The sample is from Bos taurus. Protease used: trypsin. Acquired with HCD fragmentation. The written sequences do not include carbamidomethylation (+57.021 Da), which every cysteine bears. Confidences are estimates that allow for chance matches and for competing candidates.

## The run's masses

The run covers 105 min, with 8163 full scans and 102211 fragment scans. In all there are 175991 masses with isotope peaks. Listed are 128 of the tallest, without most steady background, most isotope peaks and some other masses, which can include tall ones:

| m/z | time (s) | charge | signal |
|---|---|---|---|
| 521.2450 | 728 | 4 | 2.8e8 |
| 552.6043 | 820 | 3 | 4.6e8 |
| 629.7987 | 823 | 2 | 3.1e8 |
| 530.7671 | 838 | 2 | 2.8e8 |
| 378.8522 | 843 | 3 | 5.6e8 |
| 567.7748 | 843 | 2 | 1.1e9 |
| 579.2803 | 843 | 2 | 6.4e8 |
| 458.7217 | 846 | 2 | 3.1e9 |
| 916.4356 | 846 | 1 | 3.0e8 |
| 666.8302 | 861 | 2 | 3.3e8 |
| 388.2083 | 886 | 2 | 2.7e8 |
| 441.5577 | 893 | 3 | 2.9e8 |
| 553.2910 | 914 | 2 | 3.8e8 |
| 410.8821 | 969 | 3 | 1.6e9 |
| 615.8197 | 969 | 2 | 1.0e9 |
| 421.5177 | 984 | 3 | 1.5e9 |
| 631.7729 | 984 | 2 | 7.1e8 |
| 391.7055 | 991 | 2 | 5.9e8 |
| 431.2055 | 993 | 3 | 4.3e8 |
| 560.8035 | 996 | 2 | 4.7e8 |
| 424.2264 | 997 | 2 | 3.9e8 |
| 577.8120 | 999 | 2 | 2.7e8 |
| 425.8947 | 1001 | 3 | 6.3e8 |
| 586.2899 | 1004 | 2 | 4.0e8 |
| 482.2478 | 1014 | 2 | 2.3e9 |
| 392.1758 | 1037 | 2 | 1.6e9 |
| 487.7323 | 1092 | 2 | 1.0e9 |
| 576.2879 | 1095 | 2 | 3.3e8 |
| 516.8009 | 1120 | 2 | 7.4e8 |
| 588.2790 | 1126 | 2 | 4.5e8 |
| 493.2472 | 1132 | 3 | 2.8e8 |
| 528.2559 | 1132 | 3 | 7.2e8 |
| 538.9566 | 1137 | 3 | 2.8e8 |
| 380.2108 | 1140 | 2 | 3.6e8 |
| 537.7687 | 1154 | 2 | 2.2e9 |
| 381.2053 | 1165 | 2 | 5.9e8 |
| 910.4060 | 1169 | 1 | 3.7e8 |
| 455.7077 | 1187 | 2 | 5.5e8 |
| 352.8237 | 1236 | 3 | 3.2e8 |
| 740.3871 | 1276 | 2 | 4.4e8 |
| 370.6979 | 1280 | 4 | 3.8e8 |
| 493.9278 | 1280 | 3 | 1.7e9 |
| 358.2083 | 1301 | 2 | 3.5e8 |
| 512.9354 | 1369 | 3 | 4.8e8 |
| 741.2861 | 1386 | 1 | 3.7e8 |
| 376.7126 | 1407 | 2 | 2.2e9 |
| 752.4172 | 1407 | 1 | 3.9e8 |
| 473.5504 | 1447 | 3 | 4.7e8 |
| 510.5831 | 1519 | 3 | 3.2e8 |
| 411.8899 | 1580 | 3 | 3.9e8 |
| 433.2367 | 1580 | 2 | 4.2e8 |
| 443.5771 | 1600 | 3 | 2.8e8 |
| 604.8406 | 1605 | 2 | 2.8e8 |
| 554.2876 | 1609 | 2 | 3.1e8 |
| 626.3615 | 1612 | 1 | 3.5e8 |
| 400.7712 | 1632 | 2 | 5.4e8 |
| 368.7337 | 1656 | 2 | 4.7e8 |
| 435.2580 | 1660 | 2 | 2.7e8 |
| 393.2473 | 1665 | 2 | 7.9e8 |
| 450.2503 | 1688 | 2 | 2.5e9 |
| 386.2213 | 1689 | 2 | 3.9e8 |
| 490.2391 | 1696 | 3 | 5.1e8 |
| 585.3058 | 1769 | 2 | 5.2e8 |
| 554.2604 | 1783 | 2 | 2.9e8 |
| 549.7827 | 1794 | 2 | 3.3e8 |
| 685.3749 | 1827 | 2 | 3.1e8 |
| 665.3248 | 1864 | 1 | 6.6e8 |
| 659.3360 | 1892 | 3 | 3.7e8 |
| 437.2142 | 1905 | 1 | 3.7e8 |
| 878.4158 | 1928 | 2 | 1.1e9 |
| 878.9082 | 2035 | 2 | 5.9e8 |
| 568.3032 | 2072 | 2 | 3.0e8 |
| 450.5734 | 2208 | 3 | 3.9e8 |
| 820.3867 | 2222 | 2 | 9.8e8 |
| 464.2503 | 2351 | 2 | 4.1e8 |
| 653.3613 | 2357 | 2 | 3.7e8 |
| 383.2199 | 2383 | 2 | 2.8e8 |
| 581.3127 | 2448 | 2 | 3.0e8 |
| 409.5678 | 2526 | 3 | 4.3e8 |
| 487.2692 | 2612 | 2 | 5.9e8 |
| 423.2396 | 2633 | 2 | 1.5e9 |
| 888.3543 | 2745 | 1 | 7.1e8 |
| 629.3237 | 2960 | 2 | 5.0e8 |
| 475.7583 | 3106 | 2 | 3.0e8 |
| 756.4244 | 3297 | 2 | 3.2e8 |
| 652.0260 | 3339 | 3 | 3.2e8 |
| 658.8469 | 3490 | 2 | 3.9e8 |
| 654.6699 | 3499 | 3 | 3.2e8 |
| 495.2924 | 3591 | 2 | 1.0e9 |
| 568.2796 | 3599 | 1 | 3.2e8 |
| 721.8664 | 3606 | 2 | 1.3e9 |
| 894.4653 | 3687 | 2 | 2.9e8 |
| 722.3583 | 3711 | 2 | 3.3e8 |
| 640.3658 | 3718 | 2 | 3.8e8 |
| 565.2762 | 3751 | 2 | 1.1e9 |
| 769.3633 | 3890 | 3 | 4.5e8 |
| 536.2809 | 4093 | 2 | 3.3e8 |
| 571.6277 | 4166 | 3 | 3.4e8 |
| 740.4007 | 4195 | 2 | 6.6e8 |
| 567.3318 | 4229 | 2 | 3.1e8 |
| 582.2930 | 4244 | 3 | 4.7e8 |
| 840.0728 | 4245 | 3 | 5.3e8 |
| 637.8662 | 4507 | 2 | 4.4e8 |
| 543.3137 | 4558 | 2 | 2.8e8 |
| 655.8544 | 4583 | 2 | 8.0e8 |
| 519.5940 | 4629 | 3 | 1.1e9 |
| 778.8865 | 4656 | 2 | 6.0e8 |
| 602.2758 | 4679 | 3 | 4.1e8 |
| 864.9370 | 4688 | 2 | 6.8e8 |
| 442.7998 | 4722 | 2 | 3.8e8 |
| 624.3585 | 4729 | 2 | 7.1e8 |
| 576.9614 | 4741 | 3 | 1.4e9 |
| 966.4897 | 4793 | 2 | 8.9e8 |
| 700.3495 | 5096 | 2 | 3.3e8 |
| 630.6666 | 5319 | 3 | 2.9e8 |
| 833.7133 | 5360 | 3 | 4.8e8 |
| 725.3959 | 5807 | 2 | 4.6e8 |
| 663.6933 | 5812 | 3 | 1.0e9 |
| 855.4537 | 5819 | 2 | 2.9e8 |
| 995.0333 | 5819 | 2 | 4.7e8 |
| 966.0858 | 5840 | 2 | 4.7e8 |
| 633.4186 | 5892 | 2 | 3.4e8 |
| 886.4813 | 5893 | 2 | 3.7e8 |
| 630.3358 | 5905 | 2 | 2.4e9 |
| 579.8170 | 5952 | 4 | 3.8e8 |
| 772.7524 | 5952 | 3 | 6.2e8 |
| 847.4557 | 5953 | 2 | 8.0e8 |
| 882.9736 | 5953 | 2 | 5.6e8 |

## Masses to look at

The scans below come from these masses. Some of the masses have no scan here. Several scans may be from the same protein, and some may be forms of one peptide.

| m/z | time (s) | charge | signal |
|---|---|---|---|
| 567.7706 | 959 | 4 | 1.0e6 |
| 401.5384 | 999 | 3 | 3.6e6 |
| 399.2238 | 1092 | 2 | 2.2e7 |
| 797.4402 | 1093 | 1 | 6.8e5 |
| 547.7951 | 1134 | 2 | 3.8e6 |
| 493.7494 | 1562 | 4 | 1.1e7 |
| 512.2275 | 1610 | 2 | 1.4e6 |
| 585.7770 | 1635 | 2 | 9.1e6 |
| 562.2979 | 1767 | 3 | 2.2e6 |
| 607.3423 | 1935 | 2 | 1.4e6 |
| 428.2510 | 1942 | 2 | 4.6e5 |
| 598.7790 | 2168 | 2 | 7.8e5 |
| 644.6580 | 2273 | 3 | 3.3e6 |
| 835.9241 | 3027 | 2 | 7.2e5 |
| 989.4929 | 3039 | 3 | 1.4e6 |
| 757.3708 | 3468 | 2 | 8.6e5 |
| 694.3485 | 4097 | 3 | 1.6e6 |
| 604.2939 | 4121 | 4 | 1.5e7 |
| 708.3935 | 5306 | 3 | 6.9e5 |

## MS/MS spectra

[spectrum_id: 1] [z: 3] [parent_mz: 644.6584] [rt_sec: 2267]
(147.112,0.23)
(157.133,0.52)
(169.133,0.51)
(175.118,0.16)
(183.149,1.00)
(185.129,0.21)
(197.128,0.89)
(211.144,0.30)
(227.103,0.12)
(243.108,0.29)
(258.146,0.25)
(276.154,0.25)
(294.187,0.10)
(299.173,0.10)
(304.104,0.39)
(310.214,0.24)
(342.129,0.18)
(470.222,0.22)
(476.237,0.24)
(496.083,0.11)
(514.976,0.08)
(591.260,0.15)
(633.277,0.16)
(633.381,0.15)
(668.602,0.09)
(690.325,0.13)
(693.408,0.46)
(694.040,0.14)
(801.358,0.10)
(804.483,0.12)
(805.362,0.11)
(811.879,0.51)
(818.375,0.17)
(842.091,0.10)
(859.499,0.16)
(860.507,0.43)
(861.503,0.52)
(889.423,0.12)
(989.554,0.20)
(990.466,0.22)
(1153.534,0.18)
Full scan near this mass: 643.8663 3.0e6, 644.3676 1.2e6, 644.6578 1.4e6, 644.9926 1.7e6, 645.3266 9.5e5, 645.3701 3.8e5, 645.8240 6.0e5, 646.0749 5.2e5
Rank 1: VPIPEDKYTAQVDAEEK, 99%
Protein: ATP synthase peripheral stalk subunit d, mitochondrial (ATP5PD, P13620)
Assigned peaks: 197.128 -> b2, 811.879 -> y14^2+, 169.133 -> a2, 276.154 -> y2, 258.146 -> y2-H2O, 476.237 -> y4, 310.214 -> b3, 147.112 -> y1, 470.222 -> PEDK internal, 990.466 -> y9, 1153.534 -> y10, 342.129 -> PED internal, 818.375 -> y7, 591.260 -> y5, 690.325 -> y6, 889.423 -> y8, 299.173 -> AQV internal, 801.358 -> y7-NH3

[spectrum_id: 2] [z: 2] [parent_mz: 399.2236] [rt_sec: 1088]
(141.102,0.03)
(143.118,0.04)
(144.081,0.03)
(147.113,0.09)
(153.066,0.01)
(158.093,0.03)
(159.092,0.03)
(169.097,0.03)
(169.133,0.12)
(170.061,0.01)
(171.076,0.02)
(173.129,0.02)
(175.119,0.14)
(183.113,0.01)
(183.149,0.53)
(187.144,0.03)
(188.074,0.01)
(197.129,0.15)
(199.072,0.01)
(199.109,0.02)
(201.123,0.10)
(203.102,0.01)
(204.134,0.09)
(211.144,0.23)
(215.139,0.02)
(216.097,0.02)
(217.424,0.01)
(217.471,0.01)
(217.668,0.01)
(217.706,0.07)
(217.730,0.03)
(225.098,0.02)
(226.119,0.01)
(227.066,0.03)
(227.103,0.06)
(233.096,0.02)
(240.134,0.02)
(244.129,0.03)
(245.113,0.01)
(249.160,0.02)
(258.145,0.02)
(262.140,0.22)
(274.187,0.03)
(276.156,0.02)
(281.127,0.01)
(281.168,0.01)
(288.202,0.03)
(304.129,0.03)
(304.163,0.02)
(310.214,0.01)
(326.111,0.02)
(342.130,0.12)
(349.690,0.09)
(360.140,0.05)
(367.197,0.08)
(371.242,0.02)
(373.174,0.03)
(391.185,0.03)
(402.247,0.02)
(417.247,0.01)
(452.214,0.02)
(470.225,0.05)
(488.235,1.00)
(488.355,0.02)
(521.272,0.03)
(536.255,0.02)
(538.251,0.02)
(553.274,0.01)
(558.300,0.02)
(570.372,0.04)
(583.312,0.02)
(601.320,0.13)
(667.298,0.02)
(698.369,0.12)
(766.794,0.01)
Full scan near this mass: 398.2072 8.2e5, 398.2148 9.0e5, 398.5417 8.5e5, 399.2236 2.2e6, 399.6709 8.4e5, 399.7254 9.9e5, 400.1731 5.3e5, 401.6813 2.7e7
Compared with scan 1, the neutral mass is about 1134.52 Da lighter. The peaks in common include that scan's b2, b3 and y1.
Rank 1: VPIPEDK, 99%
Protein: ATP synthase peripheral stalk subunit d, mitochondrial (ATP5PD, P13620)
Assigned peaks: 488.235 -> y4, 183.149 -> PI-CO internal, 211.144 -> PI internal, 262.140 -> y2, 197.129 -> b2, 601.320 -> y5, 169.133 -> a2, 698.369 -> y6, 342.130 -> PED internal, 147.113 -> y1, 349.690 -> y6^2+, 227.103 -> PE internal, 470.225 -> y4-H2O, 391.185 -> y3, 373.174 -> y3-H2O, 244.129 -> y2-H2O, 583.312 -> y5-H2O, 199.109 -> PE-CO internal, 310.214 -> b3, 245.113 -> y2-NH3

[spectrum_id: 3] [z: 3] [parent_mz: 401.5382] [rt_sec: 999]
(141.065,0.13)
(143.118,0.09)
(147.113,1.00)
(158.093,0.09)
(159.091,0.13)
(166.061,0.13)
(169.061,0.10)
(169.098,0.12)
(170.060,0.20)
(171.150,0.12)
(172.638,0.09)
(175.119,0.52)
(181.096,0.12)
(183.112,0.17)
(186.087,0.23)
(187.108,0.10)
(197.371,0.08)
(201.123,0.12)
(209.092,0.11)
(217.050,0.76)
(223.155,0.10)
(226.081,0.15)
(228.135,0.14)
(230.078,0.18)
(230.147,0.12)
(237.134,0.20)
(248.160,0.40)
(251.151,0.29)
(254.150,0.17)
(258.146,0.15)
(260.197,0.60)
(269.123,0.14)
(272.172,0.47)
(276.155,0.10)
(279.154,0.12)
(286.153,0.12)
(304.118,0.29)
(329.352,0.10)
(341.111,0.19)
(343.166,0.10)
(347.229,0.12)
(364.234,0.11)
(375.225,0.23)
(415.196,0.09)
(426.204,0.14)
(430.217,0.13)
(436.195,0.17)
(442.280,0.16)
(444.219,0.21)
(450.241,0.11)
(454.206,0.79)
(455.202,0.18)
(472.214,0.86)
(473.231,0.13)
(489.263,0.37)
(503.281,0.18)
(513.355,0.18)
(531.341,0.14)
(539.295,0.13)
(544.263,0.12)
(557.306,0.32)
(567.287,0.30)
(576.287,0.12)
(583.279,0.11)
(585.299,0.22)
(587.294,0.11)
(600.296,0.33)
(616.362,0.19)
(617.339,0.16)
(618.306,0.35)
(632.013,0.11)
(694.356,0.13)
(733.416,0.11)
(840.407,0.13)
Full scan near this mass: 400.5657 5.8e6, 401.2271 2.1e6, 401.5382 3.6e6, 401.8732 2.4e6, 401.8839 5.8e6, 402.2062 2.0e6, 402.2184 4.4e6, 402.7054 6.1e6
Rank 1: EREGLENDLK, 99%
Protein: Programmed cell death 6-interacting protein (PDCD6IP, E1BKM4)
Assigned peaks: 147.113 -> y1, 472.214 -> b4, 454.206 -> b4-H2O, 260.197 -> y2, 489.263 -> y4, 618.306 -> y5, 600.296 -> y5-H2O, 557.306 -> a5, 567.287 -> b5-H2O, 375.225 -> y3, 585.299 -> b5, 444.219 -> a4, 269.123 -> b2-NH3, 286.153 -> b2, 415.196 -> b3

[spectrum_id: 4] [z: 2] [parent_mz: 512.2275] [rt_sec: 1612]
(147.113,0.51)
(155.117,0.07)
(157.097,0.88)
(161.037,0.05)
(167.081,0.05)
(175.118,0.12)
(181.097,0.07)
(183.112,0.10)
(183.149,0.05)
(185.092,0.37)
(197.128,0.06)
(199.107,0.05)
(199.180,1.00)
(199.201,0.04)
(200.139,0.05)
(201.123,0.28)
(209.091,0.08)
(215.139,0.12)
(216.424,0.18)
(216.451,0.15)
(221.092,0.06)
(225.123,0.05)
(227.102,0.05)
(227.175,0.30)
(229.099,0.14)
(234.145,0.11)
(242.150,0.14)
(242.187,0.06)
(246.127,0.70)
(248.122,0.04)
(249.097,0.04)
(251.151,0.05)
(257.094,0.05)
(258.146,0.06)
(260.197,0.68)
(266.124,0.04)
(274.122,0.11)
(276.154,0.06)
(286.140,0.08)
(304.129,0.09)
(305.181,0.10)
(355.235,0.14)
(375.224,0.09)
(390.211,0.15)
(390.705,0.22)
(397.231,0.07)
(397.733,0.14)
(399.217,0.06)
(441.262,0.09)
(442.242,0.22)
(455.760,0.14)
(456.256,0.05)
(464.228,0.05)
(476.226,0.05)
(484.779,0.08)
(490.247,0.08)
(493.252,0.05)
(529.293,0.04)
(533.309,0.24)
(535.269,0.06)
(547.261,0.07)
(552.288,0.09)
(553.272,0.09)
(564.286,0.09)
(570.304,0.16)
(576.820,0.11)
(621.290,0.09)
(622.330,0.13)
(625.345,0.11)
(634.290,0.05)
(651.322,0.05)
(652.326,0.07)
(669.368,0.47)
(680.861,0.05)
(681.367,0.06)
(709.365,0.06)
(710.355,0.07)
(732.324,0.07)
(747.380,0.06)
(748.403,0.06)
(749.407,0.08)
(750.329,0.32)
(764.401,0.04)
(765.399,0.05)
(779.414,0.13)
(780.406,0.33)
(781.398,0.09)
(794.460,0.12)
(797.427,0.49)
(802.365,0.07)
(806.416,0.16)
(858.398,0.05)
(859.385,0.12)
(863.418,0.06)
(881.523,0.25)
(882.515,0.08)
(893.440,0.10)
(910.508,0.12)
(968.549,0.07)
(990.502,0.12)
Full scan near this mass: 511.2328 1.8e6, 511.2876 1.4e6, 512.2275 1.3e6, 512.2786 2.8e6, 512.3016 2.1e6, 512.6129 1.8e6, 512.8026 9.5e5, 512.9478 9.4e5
Rank 1: CLEMDVEK, 99%
Protein: non-specific serine/threonine protein kinase (PAK2, A0A3Q1M0G8)
Assigned peaks: 246.127 -> a2, 147.113 -> y1, 750.329 -> y6, 274.122 -> b2, 375.224 -> y3, 621.290 -> y5, 490.247 -> y4, 732.324 -> y6-H2O, 276.154 -> y2, 863.418 -> y7, 258.146 -> y2-H2O
Probable second peptide in the scan: GVEPSPSPVRPGDIK [z=3] - 157.097 -> b2, 260.197 -> y2, 286.140 -> b3, 529.293 -> y5, 881.523 -> y8, 968.549 -> y9

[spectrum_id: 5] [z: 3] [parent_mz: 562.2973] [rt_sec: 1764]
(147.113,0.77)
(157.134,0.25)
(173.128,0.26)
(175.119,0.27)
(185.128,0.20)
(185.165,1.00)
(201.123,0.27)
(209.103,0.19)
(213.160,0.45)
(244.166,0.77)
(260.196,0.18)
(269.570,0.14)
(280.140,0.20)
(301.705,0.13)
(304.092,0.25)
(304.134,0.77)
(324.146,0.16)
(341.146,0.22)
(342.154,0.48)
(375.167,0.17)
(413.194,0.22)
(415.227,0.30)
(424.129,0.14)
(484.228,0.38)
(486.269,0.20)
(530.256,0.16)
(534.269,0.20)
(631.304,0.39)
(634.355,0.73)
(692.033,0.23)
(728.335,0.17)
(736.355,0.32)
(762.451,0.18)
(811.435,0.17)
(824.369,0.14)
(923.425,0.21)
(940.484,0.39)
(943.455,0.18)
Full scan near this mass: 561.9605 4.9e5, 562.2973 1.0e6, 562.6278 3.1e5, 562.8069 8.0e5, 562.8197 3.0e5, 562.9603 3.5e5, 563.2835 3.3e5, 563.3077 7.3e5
Rank 1: GFHAAPQDVKPNYLK, 99%
Protein: MMS19 nucleotide excision repair protein homolog (MMS19, E1BP36)
Assigned peaks: 147.113 -> y1, 634.355 -> y5, 342.154 -> b3, 484.228 -> b5, 341.146 -> PQD internal, 413.194 -> b4, 923.425 -> b9, 280.140 -> HAA internal, 762.451 -> y6, 260.196 -> y2, 375.167 -> PNY internal, 324.146 -> b3-H2O, 824.369 -> b8

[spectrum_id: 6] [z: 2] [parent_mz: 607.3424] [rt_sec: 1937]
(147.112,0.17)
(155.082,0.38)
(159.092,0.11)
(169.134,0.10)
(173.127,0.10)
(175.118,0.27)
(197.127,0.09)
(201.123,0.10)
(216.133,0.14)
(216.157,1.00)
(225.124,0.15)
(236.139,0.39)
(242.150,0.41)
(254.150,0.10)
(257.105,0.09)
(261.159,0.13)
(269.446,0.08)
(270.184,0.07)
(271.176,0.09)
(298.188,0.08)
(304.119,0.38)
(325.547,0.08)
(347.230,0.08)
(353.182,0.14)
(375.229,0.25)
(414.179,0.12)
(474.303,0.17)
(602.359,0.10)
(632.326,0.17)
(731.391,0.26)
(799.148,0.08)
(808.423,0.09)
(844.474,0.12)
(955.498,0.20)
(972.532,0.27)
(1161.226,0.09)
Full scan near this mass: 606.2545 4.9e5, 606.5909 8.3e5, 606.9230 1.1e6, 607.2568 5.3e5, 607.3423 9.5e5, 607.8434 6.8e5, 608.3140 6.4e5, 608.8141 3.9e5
Rank 1: IQQLVEQVEK, 99%
Protein: GOLD domain-containing protein (LOC509184, F1MTJ7)
Assigned peaks: 242.150 -> b2, 972.532 -> y8, 731.391 -> y6, 955.498 -> y8-NH3, 632.326 -> y5, 147.112 -> y1, 225.124 -> b2-NH3, 353.182 -> b3-NH3, 844.474 -> y7

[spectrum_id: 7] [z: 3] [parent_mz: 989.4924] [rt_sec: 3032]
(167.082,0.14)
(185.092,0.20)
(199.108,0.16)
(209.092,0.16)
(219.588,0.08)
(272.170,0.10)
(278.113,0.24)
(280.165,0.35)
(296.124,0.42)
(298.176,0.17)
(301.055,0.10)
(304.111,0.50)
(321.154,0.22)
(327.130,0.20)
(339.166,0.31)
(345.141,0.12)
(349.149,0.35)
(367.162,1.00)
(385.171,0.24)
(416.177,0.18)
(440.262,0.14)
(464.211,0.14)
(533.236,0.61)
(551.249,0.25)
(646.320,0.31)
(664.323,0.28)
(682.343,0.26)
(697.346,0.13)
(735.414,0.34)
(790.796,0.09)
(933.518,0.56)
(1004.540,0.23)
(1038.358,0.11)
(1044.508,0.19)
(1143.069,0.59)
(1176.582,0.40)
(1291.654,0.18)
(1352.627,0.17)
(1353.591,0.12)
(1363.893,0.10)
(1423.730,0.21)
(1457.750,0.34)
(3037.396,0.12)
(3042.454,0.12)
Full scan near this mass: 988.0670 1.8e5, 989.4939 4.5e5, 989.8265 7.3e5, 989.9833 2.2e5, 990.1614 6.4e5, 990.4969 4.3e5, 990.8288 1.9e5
Rank 1: EPSAPSIPTPTYQSSPAGGHAPTPPTPAPR, 90%
Protein: Programmed cell death 6-interacting protein (PDCD6IP, E1BKM4)
Assigned peaks: 367.162 -> b4-H2O, 1143.069 -> y23^2+, 933.518 -> y9, 296.124 -> b3-H2O, 280.165 -> PSI-H2O internal, 735.414 -> y7, 664.323 -> b7-H2O, 682.343 -> b7, 551.249 -> b6-H2O, 385.171 -> b4, 1004.540 -> y10, 1423.730 -> y15, 185.092 -> PS internal, 1291.654 -> y26^2+, 298.176 -> PSI internal, 1352.627 -> b13-NH3, 199.108 -> a2, 209.092 -> b2-H2O, 440.262 -> y4, 464.211 -> b5-H2O, 167.082 -> PS-H2O internal, 272.170 -> y2

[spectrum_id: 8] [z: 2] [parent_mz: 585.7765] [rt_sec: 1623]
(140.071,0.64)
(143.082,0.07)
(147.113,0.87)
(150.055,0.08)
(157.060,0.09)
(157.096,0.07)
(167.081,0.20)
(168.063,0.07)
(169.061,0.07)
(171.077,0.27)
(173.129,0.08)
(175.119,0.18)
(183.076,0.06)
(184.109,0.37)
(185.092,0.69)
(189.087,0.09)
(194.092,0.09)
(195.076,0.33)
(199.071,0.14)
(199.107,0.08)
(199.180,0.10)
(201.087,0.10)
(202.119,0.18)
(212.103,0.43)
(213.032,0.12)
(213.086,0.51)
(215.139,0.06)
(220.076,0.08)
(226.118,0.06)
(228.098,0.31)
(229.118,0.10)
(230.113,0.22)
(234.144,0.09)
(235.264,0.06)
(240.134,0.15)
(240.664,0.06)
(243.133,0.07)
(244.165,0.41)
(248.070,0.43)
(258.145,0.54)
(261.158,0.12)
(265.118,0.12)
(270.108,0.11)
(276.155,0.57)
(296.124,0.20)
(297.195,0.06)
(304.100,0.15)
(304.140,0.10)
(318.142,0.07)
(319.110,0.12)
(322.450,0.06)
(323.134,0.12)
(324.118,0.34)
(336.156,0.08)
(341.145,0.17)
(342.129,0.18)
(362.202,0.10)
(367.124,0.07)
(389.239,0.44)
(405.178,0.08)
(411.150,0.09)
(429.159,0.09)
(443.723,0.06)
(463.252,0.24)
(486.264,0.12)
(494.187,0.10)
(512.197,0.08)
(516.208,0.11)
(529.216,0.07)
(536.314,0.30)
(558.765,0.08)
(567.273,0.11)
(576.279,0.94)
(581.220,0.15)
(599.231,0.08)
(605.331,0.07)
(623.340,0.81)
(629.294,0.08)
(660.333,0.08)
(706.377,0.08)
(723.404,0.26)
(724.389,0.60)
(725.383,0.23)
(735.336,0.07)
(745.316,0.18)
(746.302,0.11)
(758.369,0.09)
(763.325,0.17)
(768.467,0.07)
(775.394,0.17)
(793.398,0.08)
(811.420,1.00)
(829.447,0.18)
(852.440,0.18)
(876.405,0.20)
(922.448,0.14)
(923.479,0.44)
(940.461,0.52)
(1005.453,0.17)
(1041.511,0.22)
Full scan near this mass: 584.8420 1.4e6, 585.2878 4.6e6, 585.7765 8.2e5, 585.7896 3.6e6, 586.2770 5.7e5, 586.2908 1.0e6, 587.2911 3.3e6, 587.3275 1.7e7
Rank 1: SCAEFLTQSK, 90%
Protein: ATP synthase peripheral stalk subunit d, mitochondrial (ATP5PD, P13620)
Assigned peaks: 147.113 -> y1, 923.479 -> y8, 248.070 -> b2, 723.404 -> y6, 463.252 -> y4, 852.440 -> y7, 319.110 -> b3, 362.202 -> y3, 234.144 -> y2, 706.377 -> y6-NH3, 220.076 -> a2
Probable second peptide in the scan: QTESTSFLEK [z=2] - 230.113 -> b2, 276.155 -> y2, 389.239 -> y3, 623.340 -> y5, 724.389 -> y6, 811.420 -> y7, 940.461 -> y8, 1041.511 -> y9

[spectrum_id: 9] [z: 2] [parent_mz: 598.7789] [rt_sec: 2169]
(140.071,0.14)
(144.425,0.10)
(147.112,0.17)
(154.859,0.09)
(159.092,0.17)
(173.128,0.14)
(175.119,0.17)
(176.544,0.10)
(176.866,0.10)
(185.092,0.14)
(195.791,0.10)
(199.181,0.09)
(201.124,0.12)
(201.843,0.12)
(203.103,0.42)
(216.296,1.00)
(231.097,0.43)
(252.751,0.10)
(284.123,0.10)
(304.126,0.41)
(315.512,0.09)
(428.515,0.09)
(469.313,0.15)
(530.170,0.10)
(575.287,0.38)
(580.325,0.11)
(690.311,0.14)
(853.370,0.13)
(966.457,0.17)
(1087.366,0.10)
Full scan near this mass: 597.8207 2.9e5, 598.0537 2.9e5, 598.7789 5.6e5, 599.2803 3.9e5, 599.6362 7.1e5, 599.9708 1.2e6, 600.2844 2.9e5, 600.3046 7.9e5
Rank 1: TELYDPAMEK, 99%
Protein: GOLD domain-containing protein (LOC509184, F1MTJ7)
Assigned peaks: 231.097 -> b2, 203.103 -> a2, 575.287 -> y5, 147.112 -> y1, 966.457 -> y8, 690.311 -> y6, 853.370 -> y7, 284.123 -> DPA internal

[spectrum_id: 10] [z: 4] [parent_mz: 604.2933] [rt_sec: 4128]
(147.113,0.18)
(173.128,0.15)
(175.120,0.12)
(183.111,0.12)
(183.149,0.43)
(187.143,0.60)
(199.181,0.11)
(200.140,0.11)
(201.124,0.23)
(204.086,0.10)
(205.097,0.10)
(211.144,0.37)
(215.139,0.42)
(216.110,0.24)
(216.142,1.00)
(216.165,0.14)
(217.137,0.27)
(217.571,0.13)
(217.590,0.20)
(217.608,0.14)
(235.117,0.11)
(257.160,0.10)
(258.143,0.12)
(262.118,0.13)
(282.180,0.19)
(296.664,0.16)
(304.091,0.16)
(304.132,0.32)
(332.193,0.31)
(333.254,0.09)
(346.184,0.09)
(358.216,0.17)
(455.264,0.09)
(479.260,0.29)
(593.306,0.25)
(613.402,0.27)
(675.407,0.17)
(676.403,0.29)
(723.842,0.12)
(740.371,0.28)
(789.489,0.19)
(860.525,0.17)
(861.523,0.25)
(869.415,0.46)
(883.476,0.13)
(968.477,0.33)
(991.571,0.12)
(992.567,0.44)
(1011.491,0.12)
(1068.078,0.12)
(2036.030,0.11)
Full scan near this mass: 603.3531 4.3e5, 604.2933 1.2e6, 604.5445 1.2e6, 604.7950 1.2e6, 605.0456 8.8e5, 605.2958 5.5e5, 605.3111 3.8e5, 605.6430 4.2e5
Rank 1: no reliable match

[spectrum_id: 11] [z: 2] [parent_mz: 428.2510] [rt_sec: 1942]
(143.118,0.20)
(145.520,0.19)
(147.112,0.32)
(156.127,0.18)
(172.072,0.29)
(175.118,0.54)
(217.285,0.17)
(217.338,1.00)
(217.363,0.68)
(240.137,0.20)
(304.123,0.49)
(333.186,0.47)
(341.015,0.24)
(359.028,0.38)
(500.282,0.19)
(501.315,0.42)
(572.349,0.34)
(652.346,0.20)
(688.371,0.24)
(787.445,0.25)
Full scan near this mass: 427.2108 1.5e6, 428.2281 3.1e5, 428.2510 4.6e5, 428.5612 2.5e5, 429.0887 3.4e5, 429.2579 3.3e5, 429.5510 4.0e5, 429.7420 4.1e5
Rank 1: none found

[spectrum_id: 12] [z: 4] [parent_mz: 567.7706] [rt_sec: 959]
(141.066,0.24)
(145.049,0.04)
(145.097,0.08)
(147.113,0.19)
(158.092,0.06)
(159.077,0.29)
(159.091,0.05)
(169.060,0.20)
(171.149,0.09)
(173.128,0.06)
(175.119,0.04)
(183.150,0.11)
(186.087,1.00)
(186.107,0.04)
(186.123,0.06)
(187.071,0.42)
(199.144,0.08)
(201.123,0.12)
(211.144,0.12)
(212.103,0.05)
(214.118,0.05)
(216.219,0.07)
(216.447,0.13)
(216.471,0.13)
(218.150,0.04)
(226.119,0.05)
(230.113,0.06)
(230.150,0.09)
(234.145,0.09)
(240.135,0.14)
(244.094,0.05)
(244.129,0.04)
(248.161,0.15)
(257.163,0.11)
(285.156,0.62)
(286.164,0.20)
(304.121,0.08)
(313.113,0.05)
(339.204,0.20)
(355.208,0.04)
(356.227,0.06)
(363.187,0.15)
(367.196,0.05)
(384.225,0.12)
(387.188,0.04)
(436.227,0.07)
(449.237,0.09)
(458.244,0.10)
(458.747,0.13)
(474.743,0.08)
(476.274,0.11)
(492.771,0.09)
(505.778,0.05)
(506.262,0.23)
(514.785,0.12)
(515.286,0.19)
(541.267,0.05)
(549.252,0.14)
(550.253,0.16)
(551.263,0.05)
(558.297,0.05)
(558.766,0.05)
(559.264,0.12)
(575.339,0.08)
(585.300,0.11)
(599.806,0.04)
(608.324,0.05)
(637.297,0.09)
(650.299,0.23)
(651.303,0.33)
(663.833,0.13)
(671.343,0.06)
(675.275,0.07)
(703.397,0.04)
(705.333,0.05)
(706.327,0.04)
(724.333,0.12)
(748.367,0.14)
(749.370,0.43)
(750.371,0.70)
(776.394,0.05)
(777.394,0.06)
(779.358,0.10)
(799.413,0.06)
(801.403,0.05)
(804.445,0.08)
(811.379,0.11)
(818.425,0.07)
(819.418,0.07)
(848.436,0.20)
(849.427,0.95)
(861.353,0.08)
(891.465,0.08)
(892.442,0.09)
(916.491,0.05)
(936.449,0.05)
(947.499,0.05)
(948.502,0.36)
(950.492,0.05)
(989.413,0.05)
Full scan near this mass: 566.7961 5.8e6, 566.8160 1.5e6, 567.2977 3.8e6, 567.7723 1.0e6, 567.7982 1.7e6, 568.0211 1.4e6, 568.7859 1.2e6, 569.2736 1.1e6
Rank 1: SDKKPDREEIQMSSMGSNTK, 90%
Protein: Catenin delta 1 (CTNND1, A0ABI0NUK1)
Assigned peaks: 506.262 -> y5, 147.113 -> y1, 248.161 -> y2, 663.833 -> b11^2+, 724.333 -> y7, 230.150 -> y2-H2O, 449.237 -> y4, 637.297 -> y6, 671.343 -> b6, 186.107 -> b5^3+, 706.327 -> y7-H2O, 599.806 -> b10^2+
Probable second peptide in the scan: DAVTYTEHAK [z=2] - 187.071 -> b2, 218.150 -> y2, 355.208 -> y3, 387.188 -> b4, 550.253 -> b5, 585.300 -> y5, 651.303 -> b6, 748.367 -> y6

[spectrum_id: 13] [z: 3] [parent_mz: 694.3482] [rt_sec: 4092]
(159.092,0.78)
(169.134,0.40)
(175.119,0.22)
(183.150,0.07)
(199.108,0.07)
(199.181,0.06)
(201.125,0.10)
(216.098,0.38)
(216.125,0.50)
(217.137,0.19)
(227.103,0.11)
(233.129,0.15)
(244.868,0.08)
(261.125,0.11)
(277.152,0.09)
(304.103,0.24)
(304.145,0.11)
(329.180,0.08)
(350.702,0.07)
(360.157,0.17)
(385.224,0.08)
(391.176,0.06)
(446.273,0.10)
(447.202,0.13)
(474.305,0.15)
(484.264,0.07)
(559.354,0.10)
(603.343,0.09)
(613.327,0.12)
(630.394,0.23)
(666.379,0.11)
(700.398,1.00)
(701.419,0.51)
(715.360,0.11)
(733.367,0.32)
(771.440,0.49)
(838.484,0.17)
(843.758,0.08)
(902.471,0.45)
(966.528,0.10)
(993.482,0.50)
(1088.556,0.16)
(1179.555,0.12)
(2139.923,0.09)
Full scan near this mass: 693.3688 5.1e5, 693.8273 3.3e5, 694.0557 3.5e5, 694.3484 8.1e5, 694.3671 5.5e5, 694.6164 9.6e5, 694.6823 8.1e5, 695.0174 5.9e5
Rank 1: RSTMVGTPYWMAPEVVTR, 90%
Protein: non-specific serine/threonine protein kinase (PAK2, A0A3Q1M0G8)
Assigned peaks: 700.398 -> y6, 159.092 -> imm W, 993.482 -> b9, 771.440 -> y7, 902.471 -> y8, 733.367 -> b7, 175.119 -> y1, 1088.556 -> y9, 233.129 -> PY-CO internal, 474.305 -> y4, 447.202 -> PYW internal, 1179.555 -> b10, 227.103 -> PE internal, 715.360 -> b7-H2O, 261.125 -> PY internal, 201.125 -> VT internal, 603.343 -> y5, 350.702 -> y6^2+, 199.108 -> TP internal

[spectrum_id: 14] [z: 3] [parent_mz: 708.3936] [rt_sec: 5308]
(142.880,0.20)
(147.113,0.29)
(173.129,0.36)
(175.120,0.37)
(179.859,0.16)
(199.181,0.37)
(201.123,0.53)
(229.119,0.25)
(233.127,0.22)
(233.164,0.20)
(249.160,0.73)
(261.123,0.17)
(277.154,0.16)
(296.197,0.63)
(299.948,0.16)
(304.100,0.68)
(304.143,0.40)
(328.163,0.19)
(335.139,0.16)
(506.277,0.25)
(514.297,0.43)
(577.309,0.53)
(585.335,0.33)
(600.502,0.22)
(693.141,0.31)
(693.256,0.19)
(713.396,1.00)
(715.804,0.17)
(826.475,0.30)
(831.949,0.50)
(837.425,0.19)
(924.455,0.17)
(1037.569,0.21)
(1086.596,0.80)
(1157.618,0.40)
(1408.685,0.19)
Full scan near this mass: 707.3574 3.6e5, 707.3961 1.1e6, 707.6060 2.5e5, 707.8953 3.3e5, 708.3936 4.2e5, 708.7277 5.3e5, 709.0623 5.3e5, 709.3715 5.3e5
Rank 1: ISLFPGTHLAPYLGAAPLER, 90%
Protein: Histone deacetylase (HDAC4, A0A3Q1LWE9)
Assigned peaks: 713.396 -> y7, 1086.596 -> y10, 249.160 -> YL-CO internal, 296.197 -> b3-H2O, 577.309 -> PGTHLA internal, 201.123 -> b2, 831.949 -> y16^2+, 514.297 -> y4, 1157.618 -> y11, 175.120 -> y1, 173.129 -> a2, 585.335 -> y5, 826.475 -> y8, 233.127 -> PY-CO internal, 1037.569 -> b10, 261.123 -> PY internal, 277.154 -> YL internal

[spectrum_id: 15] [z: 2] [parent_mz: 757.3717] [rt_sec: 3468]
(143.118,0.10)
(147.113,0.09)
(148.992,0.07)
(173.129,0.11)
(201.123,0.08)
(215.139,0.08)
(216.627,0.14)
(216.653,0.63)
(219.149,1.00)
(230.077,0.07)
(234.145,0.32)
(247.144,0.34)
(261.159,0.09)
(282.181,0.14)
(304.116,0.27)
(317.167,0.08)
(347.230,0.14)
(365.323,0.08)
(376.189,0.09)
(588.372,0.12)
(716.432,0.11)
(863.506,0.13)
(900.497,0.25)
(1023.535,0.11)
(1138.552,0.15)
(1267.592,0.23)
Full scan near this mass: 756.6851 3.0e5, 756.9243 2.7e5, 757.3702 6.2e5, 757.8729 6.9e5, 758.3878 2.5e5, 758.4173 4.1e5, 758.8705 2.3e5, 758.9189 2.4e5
Rank 1: FVEDCFQAGIISK, 99%
Protein: Programmed cell death protein 4 (PDCD4, A4IFD1)
Assigned peaks: 219.149 -> a2, 247.144 -> b2, 234.145 -> y2, 1267.592 -> y11, 1138.552 -> y10, 347.230 -> y3, 863.506 -> y8, 588.372 -> y6, 173.129 -> IS-CO internal, 716.432 -> y7, 1023.535 -> y9, 147.113 -> y1, 376.189 -> b3, 201.123 -> IS internal

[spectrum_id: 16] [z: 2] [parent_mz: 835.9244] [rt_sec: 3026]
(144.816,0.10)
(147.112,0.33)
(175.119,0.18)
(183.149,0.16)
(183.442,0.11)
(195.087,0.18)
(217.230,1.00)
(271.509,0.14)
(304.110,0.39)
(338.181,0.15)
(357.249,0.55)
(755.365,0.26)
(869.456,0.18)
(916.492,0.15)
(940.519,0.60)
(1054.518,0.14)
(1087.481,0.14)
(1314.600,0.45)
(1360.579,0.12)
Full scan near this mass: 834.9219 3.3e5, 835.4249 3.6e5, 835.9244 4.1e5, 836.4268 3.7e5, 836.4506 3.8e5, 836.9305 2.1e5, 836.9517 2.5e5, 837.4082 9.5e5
Rank 1: TLDRPGDLGEMEPLK, 90%
Protein: Catenin delta 1 (CTNND1, A0ABI0NUK1)
Assigned peaks: 357.249 -> y3, 1314.600 -> b12, 147.112 -> y1, 755.365 -> b7, 916.492 -> y8, 1054.518 -> b10

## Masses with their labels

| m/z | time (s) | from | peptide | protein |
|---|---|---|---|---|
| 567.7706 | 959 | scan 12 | SDKKPDREEIQMSSMGSNTK | CTNND1 |
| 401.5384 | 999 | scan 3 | EREGLENDLK | PDCD6IP |
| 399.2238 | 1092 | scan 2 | VPIPEDK | ATP5PD |
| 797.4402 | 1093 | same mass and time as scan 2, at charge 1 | VPIPEDK | ATP5PD |
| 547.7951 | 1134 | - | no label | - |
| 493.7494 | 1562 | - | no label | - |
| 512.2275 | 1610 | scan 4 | CLEMDVEK | PAK2 |
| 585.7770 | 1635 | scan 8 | SCAEFLTQSK | ATP5PD |
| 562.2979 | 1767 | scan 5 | GFHAAPQDVKPNYLK | MMS19 |
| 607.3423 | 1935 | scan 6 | IQQLVEQVEK | GOLD domain-containing protein (F1MTJ7) |
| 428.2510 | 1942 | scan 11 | no label | - |
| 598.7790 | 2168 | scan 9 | TELYDPAMEK | GOLD domain-containing protein (F1MTJ7) |
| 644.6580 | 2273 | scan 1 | VPIPEDKYTAQVDAEEK | ATP5PD |
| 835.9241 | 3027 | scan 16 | TLDRPGDLGEMEPLK | CTNND1 |
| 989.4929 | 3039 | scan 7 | EPSAPSIPTPTYQSSPAGGHAPTPPTPAPR | PDCD6IP |
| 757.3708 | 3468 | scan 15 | FVEDCFQAGIISK | PDCD4 |
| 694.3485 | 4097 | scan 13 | RSTMVGTPYWMAPEVVTR | PAK2 |
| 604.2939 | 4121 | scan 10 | no label | - |
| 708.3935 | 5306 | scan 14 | ISLFPGTHLAPYLGAAPLER | HDAC4 |

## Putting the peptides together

- Scans 1, 2 and 8: 3 peptides of ATP synthase peripheral stalk subunit d, mitochondrial (ATP5PD, P13620). These scans cover residues 79-95 and 100-109 of its 161 residues.
- Scans 3 and 7: 2 peptides of Programmed cell death 6-interacting protein (PDCD6IP, E1BKM4). These scans cover residues 570-579 and 721-750 of its 880 residues.
- Scans 4 and 13: 2 peptides of non-specific serine/threonine protein kinase (PAK2, A0A3Q1M0G8). These scans cover residues 400-417 and 480-487 of its 524 residues.
- Scans 6 and 9: 2 peptides of GOLD domain-containing protein (LOC509184, F1MTJ7). These scans cover residues 56-65 and 158-167 of its 225 residues.
- Scans 12 and 16: 2 peptides of Catenin delta 1 (CTNND1, A0ABI0NUK1). These scans cover residues 873-892 and 910-924 of its 983 residues.